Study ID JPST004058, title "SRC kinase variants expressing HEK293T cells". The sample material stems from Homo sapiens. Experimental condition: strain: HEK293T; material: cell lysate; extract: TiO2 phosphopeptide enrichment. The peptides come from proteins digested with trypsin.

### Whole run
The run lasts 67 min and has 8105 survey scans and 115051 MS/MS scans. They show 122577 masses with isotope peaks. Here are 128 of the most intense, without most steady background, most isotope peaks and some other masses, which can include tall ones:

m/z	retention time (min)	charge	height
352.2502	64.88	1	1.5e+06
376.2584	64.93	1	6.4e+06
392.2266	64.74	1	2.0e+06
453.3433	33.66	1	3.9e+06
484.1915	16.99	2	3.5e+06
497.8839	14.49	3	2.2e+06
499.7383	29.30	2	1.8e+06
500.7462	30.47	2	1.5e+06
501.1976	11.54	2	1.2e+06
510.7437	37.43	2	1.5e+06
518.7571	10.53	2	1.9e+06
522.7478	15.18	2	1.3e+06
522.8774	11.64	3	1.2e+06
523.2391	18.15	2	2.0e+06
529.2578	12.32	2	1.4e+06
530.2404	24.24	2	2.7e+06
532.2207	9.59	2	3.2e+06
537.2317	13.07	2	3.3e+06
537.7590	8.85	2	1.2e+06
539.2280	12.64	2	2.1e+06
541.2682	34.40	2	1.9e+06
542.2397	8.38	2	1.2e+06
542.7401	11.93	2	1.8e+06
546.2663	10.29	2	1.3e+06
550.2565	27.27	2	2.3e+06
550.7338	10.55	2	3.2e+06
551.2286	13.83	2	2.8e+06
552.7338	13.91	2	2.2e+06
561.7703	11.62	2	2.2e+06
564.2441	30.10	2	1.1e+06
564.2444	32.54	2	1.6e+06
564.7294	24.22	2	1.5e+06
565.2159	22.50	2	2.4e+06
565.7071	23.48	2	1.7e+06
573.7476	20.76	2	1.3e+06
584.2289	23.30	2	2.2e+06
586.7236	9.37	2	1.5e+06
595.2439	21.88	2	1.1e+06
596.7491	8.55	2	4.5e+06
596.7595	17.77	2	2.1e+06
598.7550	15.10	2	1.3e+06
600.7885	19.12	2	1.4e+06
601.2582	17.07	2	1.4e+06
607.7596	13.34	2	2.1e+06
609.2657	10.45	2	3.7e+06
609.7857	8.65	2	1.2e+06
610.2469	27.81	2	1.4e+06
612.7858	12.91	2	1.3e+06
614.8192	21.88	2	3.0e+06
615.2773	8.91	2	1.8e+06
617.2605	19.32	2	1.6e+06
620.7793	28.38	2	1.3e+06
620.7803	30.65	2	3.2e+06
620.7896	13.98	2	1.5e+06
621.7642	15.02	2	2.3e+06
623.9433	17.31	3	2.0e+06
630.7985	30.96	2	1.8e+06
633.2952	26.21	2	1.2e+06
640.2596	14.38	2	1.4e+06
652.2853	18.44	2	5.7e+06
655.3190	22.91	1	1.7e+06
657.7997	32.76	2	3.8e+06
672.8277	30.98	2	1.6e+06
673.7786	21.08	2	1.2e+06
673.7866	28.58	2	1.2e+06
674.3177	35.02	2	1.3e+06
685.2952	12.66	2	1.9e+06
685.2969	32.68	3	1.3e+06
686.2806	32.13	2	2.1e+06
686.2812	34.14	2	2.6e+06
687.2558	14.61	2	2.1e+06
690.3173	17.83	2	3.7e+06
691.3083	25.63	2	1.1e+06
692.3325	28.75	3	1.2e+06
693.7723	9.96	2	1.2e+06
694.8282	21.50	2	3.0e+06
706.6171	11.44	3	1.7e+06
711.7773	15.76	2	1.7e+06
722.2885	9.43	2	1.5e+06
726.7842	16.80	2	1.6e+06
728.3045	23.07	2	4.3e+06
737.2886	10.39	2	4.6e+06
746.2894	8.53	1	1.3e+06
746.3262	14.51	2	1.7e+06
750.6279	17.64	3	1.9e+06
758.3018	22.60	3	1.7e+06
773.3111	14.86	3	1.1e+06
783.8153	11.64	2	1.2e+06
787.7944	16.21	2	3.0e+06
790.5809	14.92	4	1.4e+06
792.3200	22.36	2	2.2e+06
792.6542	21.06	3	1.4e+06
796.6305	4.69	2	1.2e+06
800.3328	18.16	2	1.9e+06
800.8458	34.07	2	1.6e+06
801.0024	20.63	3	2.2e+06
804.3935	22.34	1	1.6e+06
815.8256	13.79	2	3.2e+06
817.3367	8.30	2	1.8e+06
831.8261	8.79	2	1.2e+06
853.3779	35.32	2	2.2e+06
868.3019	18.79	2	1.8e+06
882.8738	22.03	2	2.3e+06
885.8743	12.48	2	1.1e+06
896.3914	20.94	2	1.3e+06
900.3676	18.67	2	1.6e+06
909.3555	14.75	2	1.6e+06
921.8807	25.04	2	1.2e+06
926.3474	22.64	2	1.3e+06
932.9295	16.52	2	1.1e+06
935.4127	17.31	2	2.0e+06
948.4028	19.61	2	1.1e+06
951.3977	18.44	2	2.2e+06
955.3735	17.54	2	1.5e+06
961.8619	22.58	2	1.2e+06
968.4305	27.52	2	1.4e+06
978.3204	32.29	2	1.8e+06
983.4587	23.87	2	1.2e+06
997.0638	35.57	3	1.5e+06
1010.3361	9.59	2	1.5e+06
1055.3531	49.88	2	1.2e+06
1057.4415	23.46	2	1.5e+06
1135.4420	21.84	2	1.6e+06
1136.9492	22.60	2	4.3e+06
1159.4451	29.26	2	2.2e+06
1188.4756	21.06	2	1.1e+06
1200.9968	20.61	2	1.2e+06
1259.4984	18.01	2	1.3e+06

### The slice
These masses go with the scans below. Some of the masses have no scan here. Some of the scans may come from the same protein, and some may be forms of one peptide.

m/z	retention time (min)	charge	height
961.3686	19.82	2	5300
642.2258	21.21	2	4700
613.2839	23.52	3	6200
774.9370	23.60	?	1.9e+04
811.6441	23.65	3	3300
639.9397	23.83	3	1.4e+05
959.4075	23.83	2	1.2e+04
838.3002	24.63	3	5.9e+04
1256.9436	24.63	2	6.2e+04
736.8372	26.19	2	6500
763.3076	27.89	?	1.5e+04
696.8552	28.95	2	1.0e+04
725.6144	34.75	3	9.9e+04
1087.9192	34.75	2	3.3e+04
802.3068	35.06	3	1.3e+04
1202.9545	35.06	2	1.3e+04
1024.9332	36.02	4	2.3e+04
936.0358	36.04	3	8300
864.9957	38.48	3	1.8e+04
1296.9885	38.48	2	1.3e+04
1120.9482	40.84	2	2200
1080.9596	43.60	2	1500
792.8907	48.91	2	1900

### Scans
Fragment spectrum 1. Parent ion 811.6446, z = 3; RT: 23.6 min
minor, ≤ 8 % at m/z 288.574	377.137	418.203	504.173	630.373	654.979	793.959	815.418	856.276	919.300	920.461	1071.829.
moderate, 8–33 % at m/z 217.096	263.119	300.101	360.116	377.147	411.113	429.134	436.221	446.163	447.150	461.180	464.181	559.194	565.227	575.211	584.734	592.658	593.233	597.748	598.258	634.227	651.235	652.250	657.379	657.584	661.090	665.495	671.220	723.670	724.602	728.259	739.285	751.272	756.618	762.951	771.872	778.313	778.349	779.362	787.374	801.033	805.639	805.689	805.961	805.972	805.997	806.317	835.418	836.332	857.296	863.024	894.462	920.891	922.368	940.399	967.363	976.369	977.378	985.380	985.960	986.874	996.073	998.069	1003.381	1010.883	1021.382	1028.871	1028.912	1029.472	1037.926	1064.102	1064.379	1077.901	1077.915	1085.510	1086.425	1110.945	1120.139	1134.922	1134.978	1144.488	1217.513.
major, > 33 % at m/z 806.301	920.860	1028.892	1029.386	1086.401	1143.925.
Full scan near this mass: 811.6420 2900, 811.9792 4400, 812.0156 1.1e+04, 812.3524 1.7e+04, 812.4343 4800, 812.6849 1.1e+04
Likeliest peptide: FNDSEGDDTEETEDY[Phospho]RQFR (prob. 90%)
From: Bcl-2-associated transcription factor 1 (BCLAF1, Q9NYF8)
Explained peaks:
1086.401,y17++
920.860,y14++
806.301,precursor-NH3+++ iso1
1029.386,y16++ iso1
1028.892,y16++
805.972,precursor-NH3+++
985.380,y15++
360.116,b3-NH3
447.150,b4-NH3
597.748,y8++
575.211,b5-H2O
805.639,precursor-H2O+++
377.147,b3
464.181,b4
446.163,b4-H2O
1077.901,y17-NH3++
976.369,y15-H2O++
1134.922,y18-NH3++

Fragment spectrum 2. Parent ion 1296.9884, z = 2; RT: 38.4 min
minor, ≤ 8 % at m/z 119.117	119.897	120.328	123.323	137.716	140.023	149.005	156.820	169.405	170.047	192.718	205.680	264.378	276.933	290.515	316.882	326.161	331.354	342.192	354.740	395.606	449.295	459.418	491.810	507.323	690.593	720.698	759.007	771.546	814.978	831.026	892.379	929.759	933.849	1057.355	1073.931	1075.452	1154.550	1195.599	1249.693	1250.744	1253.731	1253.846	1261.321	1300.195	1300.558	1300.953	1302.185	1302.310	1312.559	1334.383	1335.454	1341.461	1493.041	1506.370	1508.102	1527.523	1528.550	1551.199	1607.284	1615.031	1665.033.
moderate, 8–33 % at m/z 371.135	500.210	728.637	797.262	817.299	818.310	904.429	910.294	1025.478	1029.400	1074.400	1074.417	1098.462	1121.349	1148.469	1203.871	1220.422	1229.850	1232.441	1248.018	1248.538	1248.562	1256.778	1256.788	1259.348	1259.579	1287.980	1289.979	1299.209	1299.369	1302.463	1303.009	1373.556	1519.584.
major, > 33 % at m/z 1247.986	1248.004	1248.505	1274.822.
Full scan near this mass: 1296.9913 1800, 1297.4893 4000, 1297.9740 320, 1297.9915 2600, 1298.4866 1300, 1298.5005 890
Likeliest peptide: AEGEWEDQEALDYFS[Phospho]DKES[Phospho]GK (prob. 85%)
From: Bcl-2-associated transcription factor 1 (BCLAF1, Q9NYF8)
Explained peaks:
1248.505,precursor-H3PO4++ iso1
1248.004,precursor-H3PO4++
1220.422,y9
371.135,y3
1287.980,precursor-H2O++
1074.400,b9
910.294,y7
817.299,b7
1373.556,b12
1519.584,y12
1335.454,y10
1057.355,y8

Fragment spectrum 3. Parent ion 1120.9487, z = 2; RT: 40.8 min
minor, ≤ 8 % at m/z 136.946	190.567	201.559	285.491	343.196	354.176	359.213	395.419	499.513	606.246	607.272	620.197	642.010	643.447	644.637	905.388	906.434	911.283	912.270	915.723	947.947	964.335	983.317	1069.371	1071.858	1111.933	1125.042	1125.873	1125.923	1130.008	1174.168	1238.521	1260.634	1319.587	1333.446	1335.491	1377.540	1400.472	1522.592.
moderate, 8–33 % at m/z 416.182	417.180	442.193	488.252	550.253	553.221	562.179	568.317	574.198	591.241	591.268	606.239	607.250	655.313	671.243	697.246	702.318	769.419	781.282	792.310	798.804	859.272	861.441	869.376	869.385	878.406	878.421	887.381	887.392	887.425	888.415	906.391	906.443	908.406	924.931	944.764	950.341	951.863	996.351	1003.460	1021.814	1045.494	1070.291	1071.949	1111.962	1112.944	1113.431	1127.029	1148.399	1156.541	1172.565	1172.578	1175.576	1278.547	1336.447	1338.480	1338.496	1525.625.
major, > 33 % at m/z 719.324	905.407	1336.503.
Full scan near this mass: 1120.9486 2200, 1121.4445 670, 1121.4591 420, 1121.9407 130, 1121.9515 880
Likeliest peptide: SSATSGDIWPGLSAY[Phospho]DNS[Phospho]PR (prob. 80%) / SSATSGDIWPGLS[Phospho]AYDNS[Phospho]PR (prob. 5%)
From: Bcl-2-associated transcription factor 1 (BCLAF1, Q9NYF8)
Explained peaks (top candidate):
905.407,b9
719.324,b8
1336.503,y11
553.221,y4
606.239,b7
416.182,b5-H2O
887.392,b9-H2O
1172.565,b12
1522.592,y12
911.283,y6
1111.933,precursor-H2O++
1238.521,y11-H3PO4

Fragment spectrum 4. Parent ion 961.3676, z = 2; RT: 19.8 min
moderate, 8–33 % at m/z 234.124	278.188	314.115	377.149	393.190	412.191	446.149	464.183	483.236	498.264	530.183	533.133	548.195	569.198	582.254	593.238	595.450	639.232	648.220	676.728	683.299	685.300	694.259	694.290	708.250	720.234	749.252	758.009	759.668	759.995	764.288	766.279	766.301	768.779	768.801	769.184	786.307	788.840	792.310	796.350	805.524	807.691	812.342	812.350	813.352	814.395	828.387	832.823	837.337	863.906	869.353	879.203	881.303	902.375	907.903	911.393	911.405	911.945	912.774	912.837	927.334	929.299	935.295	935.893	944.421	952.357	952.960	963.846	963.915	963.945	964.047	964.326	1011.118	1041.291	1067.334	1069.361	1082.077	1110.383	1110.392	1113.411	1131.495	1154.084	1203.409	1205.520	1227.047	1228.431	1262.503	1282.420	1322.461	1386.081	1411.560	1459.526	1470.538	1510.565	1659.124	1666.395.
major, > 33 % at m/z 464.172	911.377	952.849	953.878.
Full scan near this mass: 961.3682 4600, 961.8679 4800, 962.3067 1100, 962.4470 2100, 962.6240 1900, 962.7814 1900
Likeliest peptide: FNDSEGDDTEETEDYR (prob. 90%)
From: Bcl-2-associated transcription factor 1 (BCLAF1, Q9NYF8)
Explained peaks:
464.172,b4
952.849,precursor-NH3++
234.124,a2
582.254,y4
377.149,b3
683.299,y5
1110.383,b10
764.288,y13-H2O++
952.357,precursor-H2O++
812.342,y6
964.326,b9-NH3
1322.461,b12-H2O

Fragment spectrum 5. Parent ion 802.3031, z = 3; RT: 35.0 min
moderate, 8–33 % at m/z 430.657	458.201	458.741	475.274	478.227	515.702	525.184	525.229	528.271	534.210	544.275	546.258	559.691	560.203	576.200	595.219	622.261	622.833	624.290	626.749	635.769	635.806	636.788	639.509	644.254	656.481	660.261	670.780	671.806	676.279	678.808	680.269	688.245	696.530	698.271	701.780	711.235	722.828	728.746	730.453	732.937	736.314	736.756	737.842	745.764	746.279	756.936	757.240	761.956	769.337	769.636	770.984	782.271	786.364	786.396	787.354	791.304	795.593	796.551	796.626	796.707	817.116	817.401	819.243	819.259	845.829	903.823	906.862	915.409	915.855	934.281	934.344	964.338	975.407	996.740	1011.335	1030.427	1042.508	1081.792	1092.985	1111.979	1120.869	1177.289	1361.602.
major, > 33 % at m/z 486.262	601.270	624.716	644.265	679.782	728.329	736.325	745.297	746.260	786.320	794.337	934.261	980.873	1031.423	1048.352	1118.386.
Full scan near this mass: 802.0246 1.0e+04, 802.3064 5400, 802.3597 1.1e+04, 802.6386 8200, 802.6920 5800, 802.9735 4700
Likeliest peptide: GRAEGEWEDQEALDY[Phospho]FS[Phospho]DK (prob. 90%)
From: Bcl-2-associated transcription factor 1 (BCLAF1, Q9NYF8)
Explained peaks:
679.782,b12++
644.265,b11++
934.261,y6
1118.386,y8
736.325,b13++
746.260,y11++ iso1
769.337,b7-NH3
559.691,y8++
1030.427,b9
576.200,y4
745.764,y11++
796.626,precursor-NH3+++
786.364,b7
819.243,y5
560.203,EWED internal
769.636,precursor-H3PO4+++
670.780,b12-H2O++
478.227,y4-H3PO4
688.245,y10++
458.201,b8++
915.409,b8
736.756,y11-H2O++

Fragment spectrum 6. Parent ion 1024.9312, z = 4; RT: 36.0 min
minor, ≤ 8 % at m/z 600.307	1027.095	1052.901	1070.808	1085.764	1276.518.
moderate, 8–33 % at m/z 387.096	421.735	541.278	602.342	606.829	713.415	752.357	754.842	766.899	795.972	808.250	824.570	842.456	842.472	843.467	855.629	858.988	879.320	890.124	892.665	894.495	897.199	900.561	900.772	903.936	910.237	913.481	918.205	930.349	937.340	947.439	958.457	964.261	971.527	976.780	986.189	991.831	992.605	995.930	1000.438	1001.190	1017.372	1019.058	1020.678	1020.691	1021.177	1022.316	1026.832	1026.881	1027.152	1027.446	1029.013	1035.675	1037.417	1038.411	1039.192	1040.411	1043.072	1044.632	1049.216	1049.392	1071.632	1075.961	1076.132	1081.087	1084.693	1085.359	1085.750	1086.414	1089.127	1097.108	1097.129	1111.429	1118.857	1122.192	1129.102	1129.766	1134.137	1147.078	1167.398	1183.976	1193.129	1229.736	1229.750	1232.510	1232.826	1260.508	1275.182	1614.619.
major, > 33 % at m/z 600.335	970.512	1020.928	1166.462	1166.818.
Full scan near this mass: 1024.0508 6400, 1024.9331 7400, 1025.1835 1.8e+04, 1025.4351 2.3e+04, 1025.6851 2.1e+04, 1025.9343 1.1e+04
Likeliest peptide: LKN[Deamidated]GFPHPEPDC[Carbamidomethyl]NPSEAAS[Phospho]EESNS[Phospho]EIEQEIPVEQK (prob. 35%) / LKNGFPHPEPDC[Carbamidomethyl]N[Deamidated]PSEAAS[Phospho]EESNS[Phospho]EIEQEIPVEQK (prob. 10%) / LKNGFPHPEPDC[Carbamidomethyl]NPSEAAS[Phospho]EESN[Deamidated]S[Phospho]EIEQEIPVEQK (prob. 5%)
From: Nucleolar RNA helicase 2 (DDX21, Q9NR30), if the peptide is right
Explained peaks (top candidate):
600.335,y5
1166.462,b30+++
970.512,y8
606.829,y10++
713.415,y6
754.842,y12++
421.735,y7++
842.456,y7
1000.438,precursor-H3PO4++++
1020.678,precursor-NH3++++
541.278,y9-H2O++
1043.072,b27+++
1085.750,b28+++

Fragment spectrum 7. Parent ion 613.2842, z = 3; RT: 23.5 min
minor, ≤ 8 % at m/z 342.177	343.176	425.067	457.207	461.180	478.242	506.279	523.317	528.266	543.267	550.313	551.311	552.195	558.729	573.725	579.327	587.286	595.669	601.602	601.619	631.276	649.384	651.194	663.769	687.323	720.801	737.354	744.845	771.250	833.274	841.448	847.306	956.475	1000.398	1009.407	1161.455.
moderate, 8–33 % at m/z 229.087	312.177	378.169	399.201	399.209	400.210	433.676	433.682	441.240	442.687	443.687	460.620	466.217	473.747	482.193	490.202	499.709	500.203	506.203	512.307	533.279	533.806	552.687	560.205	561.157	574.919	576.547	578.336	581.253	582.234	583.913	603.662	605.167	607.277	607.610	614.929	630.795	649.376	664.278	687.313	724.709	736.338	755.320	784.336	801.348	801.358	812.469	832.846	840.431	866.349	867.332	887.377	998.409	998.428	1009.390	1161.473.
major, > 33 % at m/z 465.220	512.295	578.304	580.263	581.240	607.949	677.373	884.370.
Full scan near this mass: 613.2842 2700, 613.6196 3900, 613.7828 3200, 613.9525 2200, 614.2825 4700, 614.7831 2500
Likeliest peptide: VHNNIVYNEY[Phospho]ISHR (prob. 99%)
From: DNA/RNA-binding protein KIN17 (KIN, O60870)
Explained peaks:
578.304,b5
677.373,b6
884.370,y6
580.263,y13+++
607.949,precursor-NH3+++ iso1
465.220,b4
512.295,y4
581.240,y8++
607.610,precursor-NH3+++
755.320,y5
840.431,b7
998.409,y7
607.277,precursor-H2O+++
801.358,y12++
1161.473,y8
499.709,y7++
866.349,y6-H2O
378.169,y5++
399.209,y3
687.313,y10++
649.376,a6
312.177,y2
867.332,y6-NH3
433.682,y6-H2O++
442.687,y6++
342.177,NNI internal
550.313,a5

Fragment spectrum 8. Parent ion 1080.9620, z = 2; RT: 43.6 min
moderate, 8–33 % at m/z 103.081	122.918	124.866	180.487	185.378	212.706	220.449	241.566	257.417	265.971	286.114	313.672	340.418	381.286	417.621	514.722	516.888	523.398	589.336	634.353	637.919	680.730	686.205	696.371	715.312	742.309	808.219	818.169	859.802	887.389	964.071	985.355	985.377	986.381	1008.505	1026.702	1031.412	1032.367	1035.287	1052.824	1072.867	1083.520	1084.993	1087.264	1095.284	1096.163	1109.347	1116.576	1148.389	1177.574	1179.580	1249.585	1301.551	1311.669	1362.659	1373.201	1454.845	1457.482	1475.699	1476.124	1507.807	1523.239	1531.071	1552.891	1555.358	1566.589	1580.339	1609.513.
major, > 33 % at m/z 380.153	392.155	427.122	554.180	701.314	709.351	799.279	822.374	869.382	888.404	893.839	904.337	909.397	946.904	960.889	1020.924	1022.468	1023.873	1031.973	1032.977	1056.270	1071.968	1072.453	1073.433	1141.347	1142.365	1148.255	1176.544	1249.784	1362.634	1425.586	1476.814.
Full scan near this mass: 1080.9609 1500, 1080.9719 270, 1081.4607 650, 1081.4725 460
Likeliest peptide: S[Phospho]SATSGDIWPGLSAYDNSPR (prob. 60%) / SSAT[Phospho]SGDIWPGLSAYDNSPR (prob. 10%) / SS[Phospho]ATSGDIWPGLSAYDNSPR (prob. 10%) / SSATS[Phospho]GDIWPGLSAYDNSPR (prob. 5%)
From: Bcl-2-associated transcription factor 1 (BCLAF1, Q9NYF8)
Explained peaks (top candidate):
1362.634,y12
822.374,y7
427.122,b4
1031.973,precursor-H3PO4++
909.397,y8
1072.453,precursor-NH3++
1071.968,precursor-H2O++
701.314,b8-H3PO4
799.279,b8
1176.544,y11
1022.468,y9
686.205,b7
887.389,b9-H3PO4
985.377,b9
1475.699,y13

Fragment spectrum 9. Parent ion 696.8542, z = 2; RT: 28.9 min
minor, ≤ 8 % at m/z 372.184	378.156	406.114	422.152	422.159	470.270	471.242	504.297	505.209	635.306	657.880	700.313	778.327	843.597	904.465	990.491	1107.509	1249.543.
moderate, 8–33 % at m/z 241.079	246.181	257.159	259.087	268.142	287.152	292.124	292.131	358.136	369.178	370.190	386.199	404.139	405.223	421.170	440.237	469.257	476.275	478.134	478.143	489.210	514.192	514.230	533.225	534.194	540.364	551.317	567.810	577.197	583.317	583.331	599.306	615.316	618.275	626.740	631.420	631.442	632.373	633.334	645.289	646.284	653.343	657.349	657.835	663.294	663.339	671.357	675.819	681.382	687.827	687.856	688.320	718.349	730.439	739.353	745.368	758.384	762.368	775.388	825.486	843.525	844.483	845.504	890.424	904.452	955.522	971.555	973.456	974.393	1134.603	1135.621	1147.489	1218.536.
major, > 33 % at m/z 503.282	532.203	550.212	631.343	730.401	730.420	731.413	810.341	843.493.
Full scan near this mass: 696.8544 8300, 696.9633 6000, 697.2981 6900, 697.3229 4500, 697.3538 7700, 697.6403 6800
Likeliest peptide: EEYQLVQVEQK (prob. 99%)
From: Nucleolar RNA helicase 2 (DDX21, Q9NR30)
Explained peaks:
843.493,y7
631.343,y5
503.282,y4
730.401,y6
550.212,b4
532.203,b4-H2O
971.555,y8
663.294,b5
386.199,y3-H2O
567.810,y9++
646.284,b5-NH3
1134.603,y9
421.170,EYQ internal
645.289,b5-H2O
762.368,b6
890.424,b7
404.139,b3-H2O
687.856,precursor-H2O++
257.159,y2-H2O
825.486,y7-H2O
241.079,b2-H2O
422.159,b3
635.306,a5

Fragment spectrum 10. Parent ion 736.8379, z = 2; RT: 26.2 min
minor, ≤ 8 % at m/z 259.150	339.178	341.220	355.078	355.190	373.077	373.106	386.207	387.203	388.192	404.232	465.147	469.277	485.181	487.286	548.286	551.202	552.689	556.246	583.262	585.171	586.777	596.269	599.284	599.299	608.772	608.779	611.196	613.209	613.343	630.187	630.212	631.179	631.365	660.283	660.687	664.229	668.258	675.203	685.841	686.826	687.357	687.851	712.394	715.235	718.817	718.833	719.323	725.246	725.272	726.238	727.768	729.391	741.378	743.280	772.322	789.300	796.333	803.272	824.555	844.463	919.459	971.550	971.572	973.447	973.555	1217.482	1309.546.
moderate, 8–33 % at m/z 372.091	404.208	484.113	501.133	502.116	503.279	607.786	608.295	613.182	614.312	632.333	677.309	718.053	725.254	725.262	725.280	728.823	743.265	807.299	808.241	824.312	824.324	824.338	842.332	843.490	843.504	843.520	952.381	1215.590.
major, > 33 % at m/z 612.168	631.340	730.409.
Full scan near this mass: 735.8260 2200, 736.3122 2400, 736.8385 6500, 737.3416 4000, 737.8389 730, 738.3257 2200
Relative to scan 9, the neutral mass is about 79.97 Da heavier. The peaks in common include scan 9's y4, y5, y6, y7 and y8. Moved by the same mass, divided by the ion's charge: that scan's b3 to 502.116, b4 to 630.187, b5 to 743.265, b6 to 842.332, y9++ to 607.786.
Likeliest peptide: EEY[Phospho]QLVQVEQK (prob. 99%)
From: Nucleolar RNA helicase 2 (DDX21, Q9NR30)
Explained peaks:
631.340,y5
730.409,y6
612.168,b4-H2O
503.279,y4
843.490,y7
614.312,y5-NH3
404.208,y3
842.332,b6
725.254,b5-H2O
743.265,b5
484.113,b3-H2O
824.324,b6-H2O
607.786,y9++
502.116,b3
952.381,b7-H2O
726.238,b5-NH3
687.851,precursor-H3PO4++
373.077,EY[Phospho] internal
469.277,QLVQ internal
341.220,QLV internal
599.284,y9-NH3++
485.181,Y[Phospho]QL internal
386.207,y3-H2O
1309.546,b10-NH3
971.550,y8
712.394,y6-H2O
630.187,b4

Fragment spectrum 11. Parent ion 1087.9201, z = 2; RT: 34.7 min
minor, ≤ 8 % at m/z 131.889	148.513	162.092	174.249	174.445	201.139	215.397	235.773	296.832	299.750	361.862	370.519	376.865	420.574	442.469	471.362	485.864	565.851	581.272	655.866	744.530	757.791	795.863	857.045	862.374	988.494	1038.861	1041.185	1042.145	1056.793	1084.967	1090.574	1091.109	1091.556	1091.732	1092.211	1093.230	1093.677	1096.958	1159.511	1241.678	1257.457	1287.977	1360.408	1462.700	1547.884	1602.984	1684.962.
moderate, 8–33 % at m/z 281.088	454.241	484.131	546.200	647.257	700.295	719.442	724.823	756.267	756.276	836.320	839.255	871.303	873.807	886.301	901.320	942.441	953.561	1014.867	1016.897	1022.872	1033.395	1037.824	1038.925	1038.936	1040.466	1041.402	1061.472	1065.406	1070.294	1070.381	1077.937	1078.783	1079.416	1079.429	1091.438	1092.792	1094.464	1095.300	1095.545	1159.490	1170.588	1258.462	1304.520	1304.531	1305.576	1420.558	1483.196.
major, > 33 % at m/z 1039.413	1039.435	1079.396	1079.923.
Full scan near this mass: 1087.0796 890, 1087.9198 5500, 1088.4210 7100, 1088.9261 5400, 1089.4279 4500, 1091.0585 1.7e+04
Likeliest peptide: Y[Phospho]FLHDDRDDGVDY[Phospho]WAK (prob. 99%)
From: Bcl-2-associated transcription factor 1 (BCLAF1, Q9NYF8)
Explained peaks:
1079.396,precursor-NH3++
871.303,b6
1014.867,b15++
886.301,b13++
836.320,y13++
756.276,b5
647.257,y4
1033.395,y8
1038.925,precursor-H3PO4++
1304.531,y10
1257.457,b9

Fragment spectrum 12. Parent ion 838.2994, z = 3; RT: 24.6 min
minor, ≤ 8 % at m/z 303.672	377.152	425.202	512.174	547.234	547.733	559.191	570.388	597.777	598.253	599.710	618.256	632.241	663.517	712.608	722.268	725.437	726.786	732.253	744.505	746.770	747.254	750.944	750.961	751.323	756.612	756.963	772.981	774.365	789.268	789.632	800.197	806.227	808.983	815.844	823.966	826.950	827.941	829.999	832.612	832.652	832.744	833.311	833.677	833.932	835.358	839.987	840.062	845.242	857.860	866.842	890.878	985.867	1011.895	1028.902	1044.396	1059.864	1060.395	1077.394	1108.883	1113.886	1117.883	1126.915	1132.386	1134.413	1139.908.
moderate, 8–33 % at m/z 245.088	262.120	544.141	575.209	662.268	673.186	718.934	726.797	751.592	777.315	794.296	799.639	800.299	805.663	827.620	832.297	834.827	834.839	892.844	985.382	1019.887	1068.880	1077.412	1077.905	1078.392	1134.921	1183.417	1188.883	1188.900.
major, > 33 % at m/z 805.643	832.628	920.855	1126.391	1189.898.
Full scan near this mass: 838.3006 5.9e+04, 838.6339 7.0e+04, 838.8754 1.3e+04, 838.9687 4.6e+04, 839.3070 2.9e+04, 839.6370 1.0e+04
Against scan 1, the neutral mass is about 79.96 Da heavier. Recurring here: that scan's b3, y14++ and y15++. Shifted by that mass, divided by the ion's charge: scan 1's b4 to 544.141, y16++ to 1068.880, y17++ to 1126.391.
Likeliest peptide: FNDS[Phospho]EGDDTEETEDY[Phospho]RQFR (prob. 99%)
From: Bcl-2-associated transcription factor 1 (BCLAF1, Q9NYF8)
Explained peaks:
805.643,precursor-H3PO4+++
1126.391,y17++
920.855,y14++
832.628,precursor-NH3+++
575.209,b5-H3PO4
832.297,precursor-H2O+++
1068.880,y16++
985.382,y15++
1183.417,y18++
777.315,y11++
834.827,y12++
673.186,b5
726.797,y10++
262.120,b2
1134.921,y18-H3PO4++ iso1
245.088,b2-NH3
544.141,b4
662.268,y9++
1019.887,y16-H3PO4++
747.254,b7-H3PO4
1117.883,y17-NH3++
377.152,b3
1077.394,y17-H3PO4++
547.733,y7++ iso1
845.242,b7
632.241,b6-H3PO4
303.672,y4++
1134.413,y18-H3PO4++
1059.864,y16-H2O++
547.234,y7++

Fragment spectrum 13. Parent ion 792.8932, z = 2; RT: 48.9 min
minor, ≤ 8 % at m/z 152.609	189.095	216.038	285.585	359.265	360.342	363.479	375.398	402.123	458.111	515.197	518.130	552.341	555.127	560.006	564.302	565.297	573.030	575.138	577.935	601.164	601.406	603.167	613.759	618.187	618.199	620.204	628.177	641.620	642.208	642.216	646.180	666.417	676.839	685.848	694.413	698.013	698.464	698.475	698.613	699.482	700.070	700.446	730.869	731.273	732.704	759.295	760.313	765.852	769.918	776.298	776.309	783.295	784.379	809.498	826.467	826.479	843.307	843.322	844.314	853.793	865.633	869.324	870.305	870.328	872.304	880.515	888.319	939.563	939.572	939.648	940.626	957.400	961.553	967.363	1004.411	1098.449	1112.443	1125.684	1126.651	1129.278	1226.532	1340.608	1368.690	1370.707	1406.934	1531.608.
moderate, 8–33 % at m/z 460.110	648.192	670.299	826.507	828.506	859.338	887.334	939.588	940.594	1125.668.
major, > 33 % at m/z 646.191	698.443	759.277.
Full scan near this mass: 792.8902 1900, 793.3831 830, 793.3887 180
Likeliest peptide: TDY[Phospho]WLQPEIIVK (prob. 99%)
From: DNA/RNA-binding protein KIN17 (KIN, O60870)
Explained peaks:
698.443,y6
759.277,b5
646.191,b4
826.507,y7
887.334,b6
460.110,b3
939.588,y8
1125.668,y9
859.338,a6
618.199,a4
359.265,y3
784.379,precursor-NH3++
967.363,b7-NH3
1226.532,b9
869.324,b6-H2O
870.305,b6-NH3
1368.690,y10
628.177,b4-H2O
552.341,PEIIV internal

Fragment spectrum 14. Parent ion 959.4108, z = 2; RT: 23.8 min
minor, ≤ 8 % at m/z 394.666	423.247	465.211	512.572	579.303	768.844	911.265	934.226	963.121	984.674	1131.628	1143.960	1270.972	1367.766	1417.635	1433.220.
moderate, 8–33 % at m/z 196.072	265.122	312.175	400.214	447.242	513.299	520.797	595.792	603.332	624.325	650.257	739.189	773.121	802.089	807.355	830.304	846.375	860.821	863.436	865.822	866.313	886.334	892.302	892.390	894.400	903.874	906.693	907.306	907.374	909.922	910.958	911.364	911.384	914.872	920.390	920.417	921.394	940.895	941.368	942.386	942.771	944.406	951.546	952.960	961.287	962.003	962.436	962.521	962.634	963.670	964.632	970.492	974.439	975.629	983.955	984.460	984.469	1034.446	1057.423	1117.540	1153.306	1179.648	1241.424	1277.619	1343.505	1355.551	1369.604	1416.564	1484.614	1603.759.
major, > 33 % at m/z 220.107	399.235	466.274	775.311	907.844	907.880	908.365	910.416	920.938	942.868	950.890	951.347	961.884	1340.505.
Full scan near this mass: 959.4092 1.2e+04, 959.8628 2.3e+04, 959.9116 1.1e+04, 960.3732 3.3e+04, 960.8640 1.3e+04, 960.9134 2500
Compared with scan 7, this peptide measures about 79.98 Da heavier. Recurring here: scan 7's b4 and y2. Moved by the same mass: scan 7's b7 to 920.390, y8 to 1241.424.
Likeliest peptide: VHNNIVY[Phospho]NEY[Phospho]ISHR (prob. 85%)
From: DNA/RNA-binding protein KIN17 (KIN, O60870)
Explained peaks:
950.890,precursor-NH3++
910.416,precursor-H3PO4++
1340.505,y9
775.311,y11-H2O++
312.175,y2
1034.446,b8
1241.424,y8
920.390,b7
465.211,b4

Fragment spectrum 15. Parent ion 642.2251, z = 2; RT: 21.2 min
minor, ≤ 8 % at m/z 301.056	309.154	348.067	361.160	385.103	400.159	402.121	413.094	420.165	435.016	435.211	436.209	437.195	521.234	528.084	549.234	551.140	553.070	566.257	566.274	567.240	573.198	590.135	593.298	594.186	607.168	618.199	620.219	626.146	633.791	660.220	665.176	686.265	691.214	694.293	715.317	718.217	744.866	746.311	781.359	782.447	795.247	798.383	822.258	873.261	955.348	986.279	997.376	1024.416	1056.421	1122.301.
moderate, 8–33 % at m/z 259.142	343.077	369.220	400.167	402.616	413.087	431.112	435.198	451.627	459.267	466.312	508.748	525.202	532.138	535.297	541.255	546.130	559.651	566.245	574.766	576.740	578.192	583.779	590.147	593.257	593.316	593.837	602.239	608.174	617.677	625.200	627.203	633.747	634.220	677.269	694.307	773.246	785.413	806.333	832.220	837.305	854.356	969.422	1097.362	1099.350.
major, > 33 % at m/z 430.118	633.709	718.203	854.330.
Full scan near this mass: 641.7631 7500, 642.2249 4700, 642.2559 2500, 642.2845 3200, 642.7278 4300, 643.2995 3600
Likeliest peptide: WY[Phospho]C[Carbamidomethyl]QMC[Carbamidomethyl]QK (prob. 99%)
From: DNA/RNA-binding protein KIN17 (KIN, O60870)
Explained peaks:
633.709,precursor-NH3++
854.330,y6
430.118,b2
718.203,b4
1097.362,y7
694.307,y5
435.198,y3
837.305,y6-NH3
590.147,b3
677.269,y5-NH3
832.220,b5-NH3
566.245,y4
402.121,a2

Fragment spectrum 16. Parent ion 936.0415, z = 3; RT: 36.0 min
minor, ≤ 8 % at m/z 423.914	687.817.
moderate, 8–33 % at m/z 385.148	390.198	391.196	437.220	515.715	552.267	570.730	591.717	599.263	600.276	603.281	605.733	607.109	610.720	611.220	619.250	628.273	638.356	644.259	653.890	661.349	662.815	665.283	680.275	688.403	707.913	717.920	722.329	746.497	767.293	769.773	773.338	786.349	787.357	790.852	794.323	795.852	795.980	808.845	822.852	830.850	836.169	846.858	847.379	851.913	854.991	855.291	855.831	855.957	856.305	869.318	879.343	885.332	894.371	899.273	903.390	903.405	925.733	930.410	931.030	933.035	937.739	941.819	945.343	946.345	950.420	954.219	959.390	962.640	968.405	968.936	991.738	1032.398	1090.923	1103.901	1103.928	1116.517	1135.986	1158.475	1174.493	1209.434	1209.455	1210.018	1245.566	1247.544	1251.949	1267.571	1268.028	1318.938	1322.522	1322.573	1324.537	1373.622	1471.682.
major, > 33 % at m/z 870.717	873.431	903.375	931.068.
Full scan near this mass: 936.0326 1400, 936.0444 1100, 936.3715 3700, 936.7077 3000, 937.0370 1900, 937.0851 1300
Likeliest peptide: GRAEGEWEDQEALDY[Phospho]FSDKES[Phospho]GK (prob. 50%) / GRAEGEWEDQEALDYFS[Phospho]DKES[Phospho]GK (prob. 25%) / GRAEGEWEDQEALDY[Phospho]FS[Phospho]DKESGK (prob. 15%)
From: Bcl-2-associated transcription factor 1 (BCLAF1, Q9NYF8)
Explained peaks (top candidate):
903.375,precursor-H3PO4+++
515.715,b9++
628.273,y5
1103.928,y17++
1032.398,b17++
644.259,b11++
570.730,b10-H2O++
959.390,y8-H2O
786.349,b7
1158.475,b10
600.276,b6
619.250,y10-H3PO4++
946.345,y15++
610.720,y9++

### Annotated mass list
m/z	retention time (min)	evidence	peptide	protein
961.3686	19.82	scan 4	FNDSEGDDTEETEDYR	BCLAF1
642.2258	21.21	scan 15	WY[Phospho]C[Carbamidomethyl]QMC[Carbamidomethyl]QK	KIN
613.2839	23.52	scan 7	VHNNIVYNEY[Phospho]ISHR	KIN
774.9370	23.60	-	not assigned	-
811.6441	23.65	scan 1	FNDSEGDDTEETEDY[Phospho]RQFR	BCLAF1
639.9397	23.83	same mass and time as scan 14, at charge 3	VHNNIVY[Phospho]NEY[Phospho]ISHR	KIN
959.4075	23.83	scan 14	VHNNIVY[Phospho]NEY[Phospho]ISHR	KIN
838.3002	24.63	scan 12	FNDS[Phospho]EGDDTEETEDY[Phospho]RQFR	BCLAF1
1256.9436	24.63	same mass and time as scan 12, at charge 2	FNDS[Phospho]EGDDTEETEDY[Phospho]RQFR	BCLAF1
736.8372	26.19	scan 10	EEY[Phospho]QLVQVEQK	DDX21
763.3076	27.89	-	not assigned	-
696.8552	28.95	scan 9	EEYQLVQVEQK	DDX21
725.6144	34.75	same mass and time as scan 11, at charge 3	Y[Phospho]FLHDDRDDGVDY[Phospho]WAK	BCLAF1
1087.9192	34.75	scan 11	Y[Phospho]FLHDDRDDGVDY[Phospho]WAK	BCLAF1
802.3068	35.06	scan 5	GRAEGEWEDQEALDY[Phospho]FS[Phospho]DK	BCLAF1
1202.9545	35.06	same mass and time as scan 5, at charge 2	GRAEGEWEDQEALDY[Phospho]FS[Phospho]DK	BCLAF1
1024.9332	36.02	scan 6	LKN[Deamidated]GFPHPEPDC[Carbamidomethyl]NPSEAAS[Phospho]EESNS[Phospho]EIEQEIPVEQK (only a guess)	DDX21, if the peptide is right
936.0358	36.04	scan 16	GRAEGEWEDQEALDY[Phospho]FSDKES[Phospho]GK (site uncertain)	BCLAF1
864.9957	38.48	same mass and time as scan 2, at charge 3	AEGEWEDQEALDYFS[Phospho]DKES[Phospho]GK	BCLAF1
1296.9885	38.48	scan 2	AEGEWEDQEALDYFS[Phospho]DKES[Phospho]GK	BCLAF1
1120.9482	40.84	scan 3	SSATSGDIWPGLSAY[Phospho]DNS[Phospho]PR (site uncertain)	BCLAF1
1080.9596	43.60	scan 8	S[Phospho]SATSGDIWPGLSAYDNSPR (site uncertain)	BCLAF1
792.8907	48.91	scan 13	TDY[Phospho]WLQPEIIVK	KIN

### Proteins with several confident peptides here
- Scans 1, 2, 3, 4, 5, 8, 11, 12 and 16: 7 peptides of Bcl-2-associated transcription factor 1 (BCLAF1, Q9NYF8). These scans cover residues 205-224, 369-391, 394-412 and 846-861 of its 920 residues.
- Scans 7, 13, 14 and 15: 3 peptides of DNA/RNA-binding protein KIN17 (KIN, O60870). These scans cover residues 26-33, 89-102 and 277-288 of its 393 residues.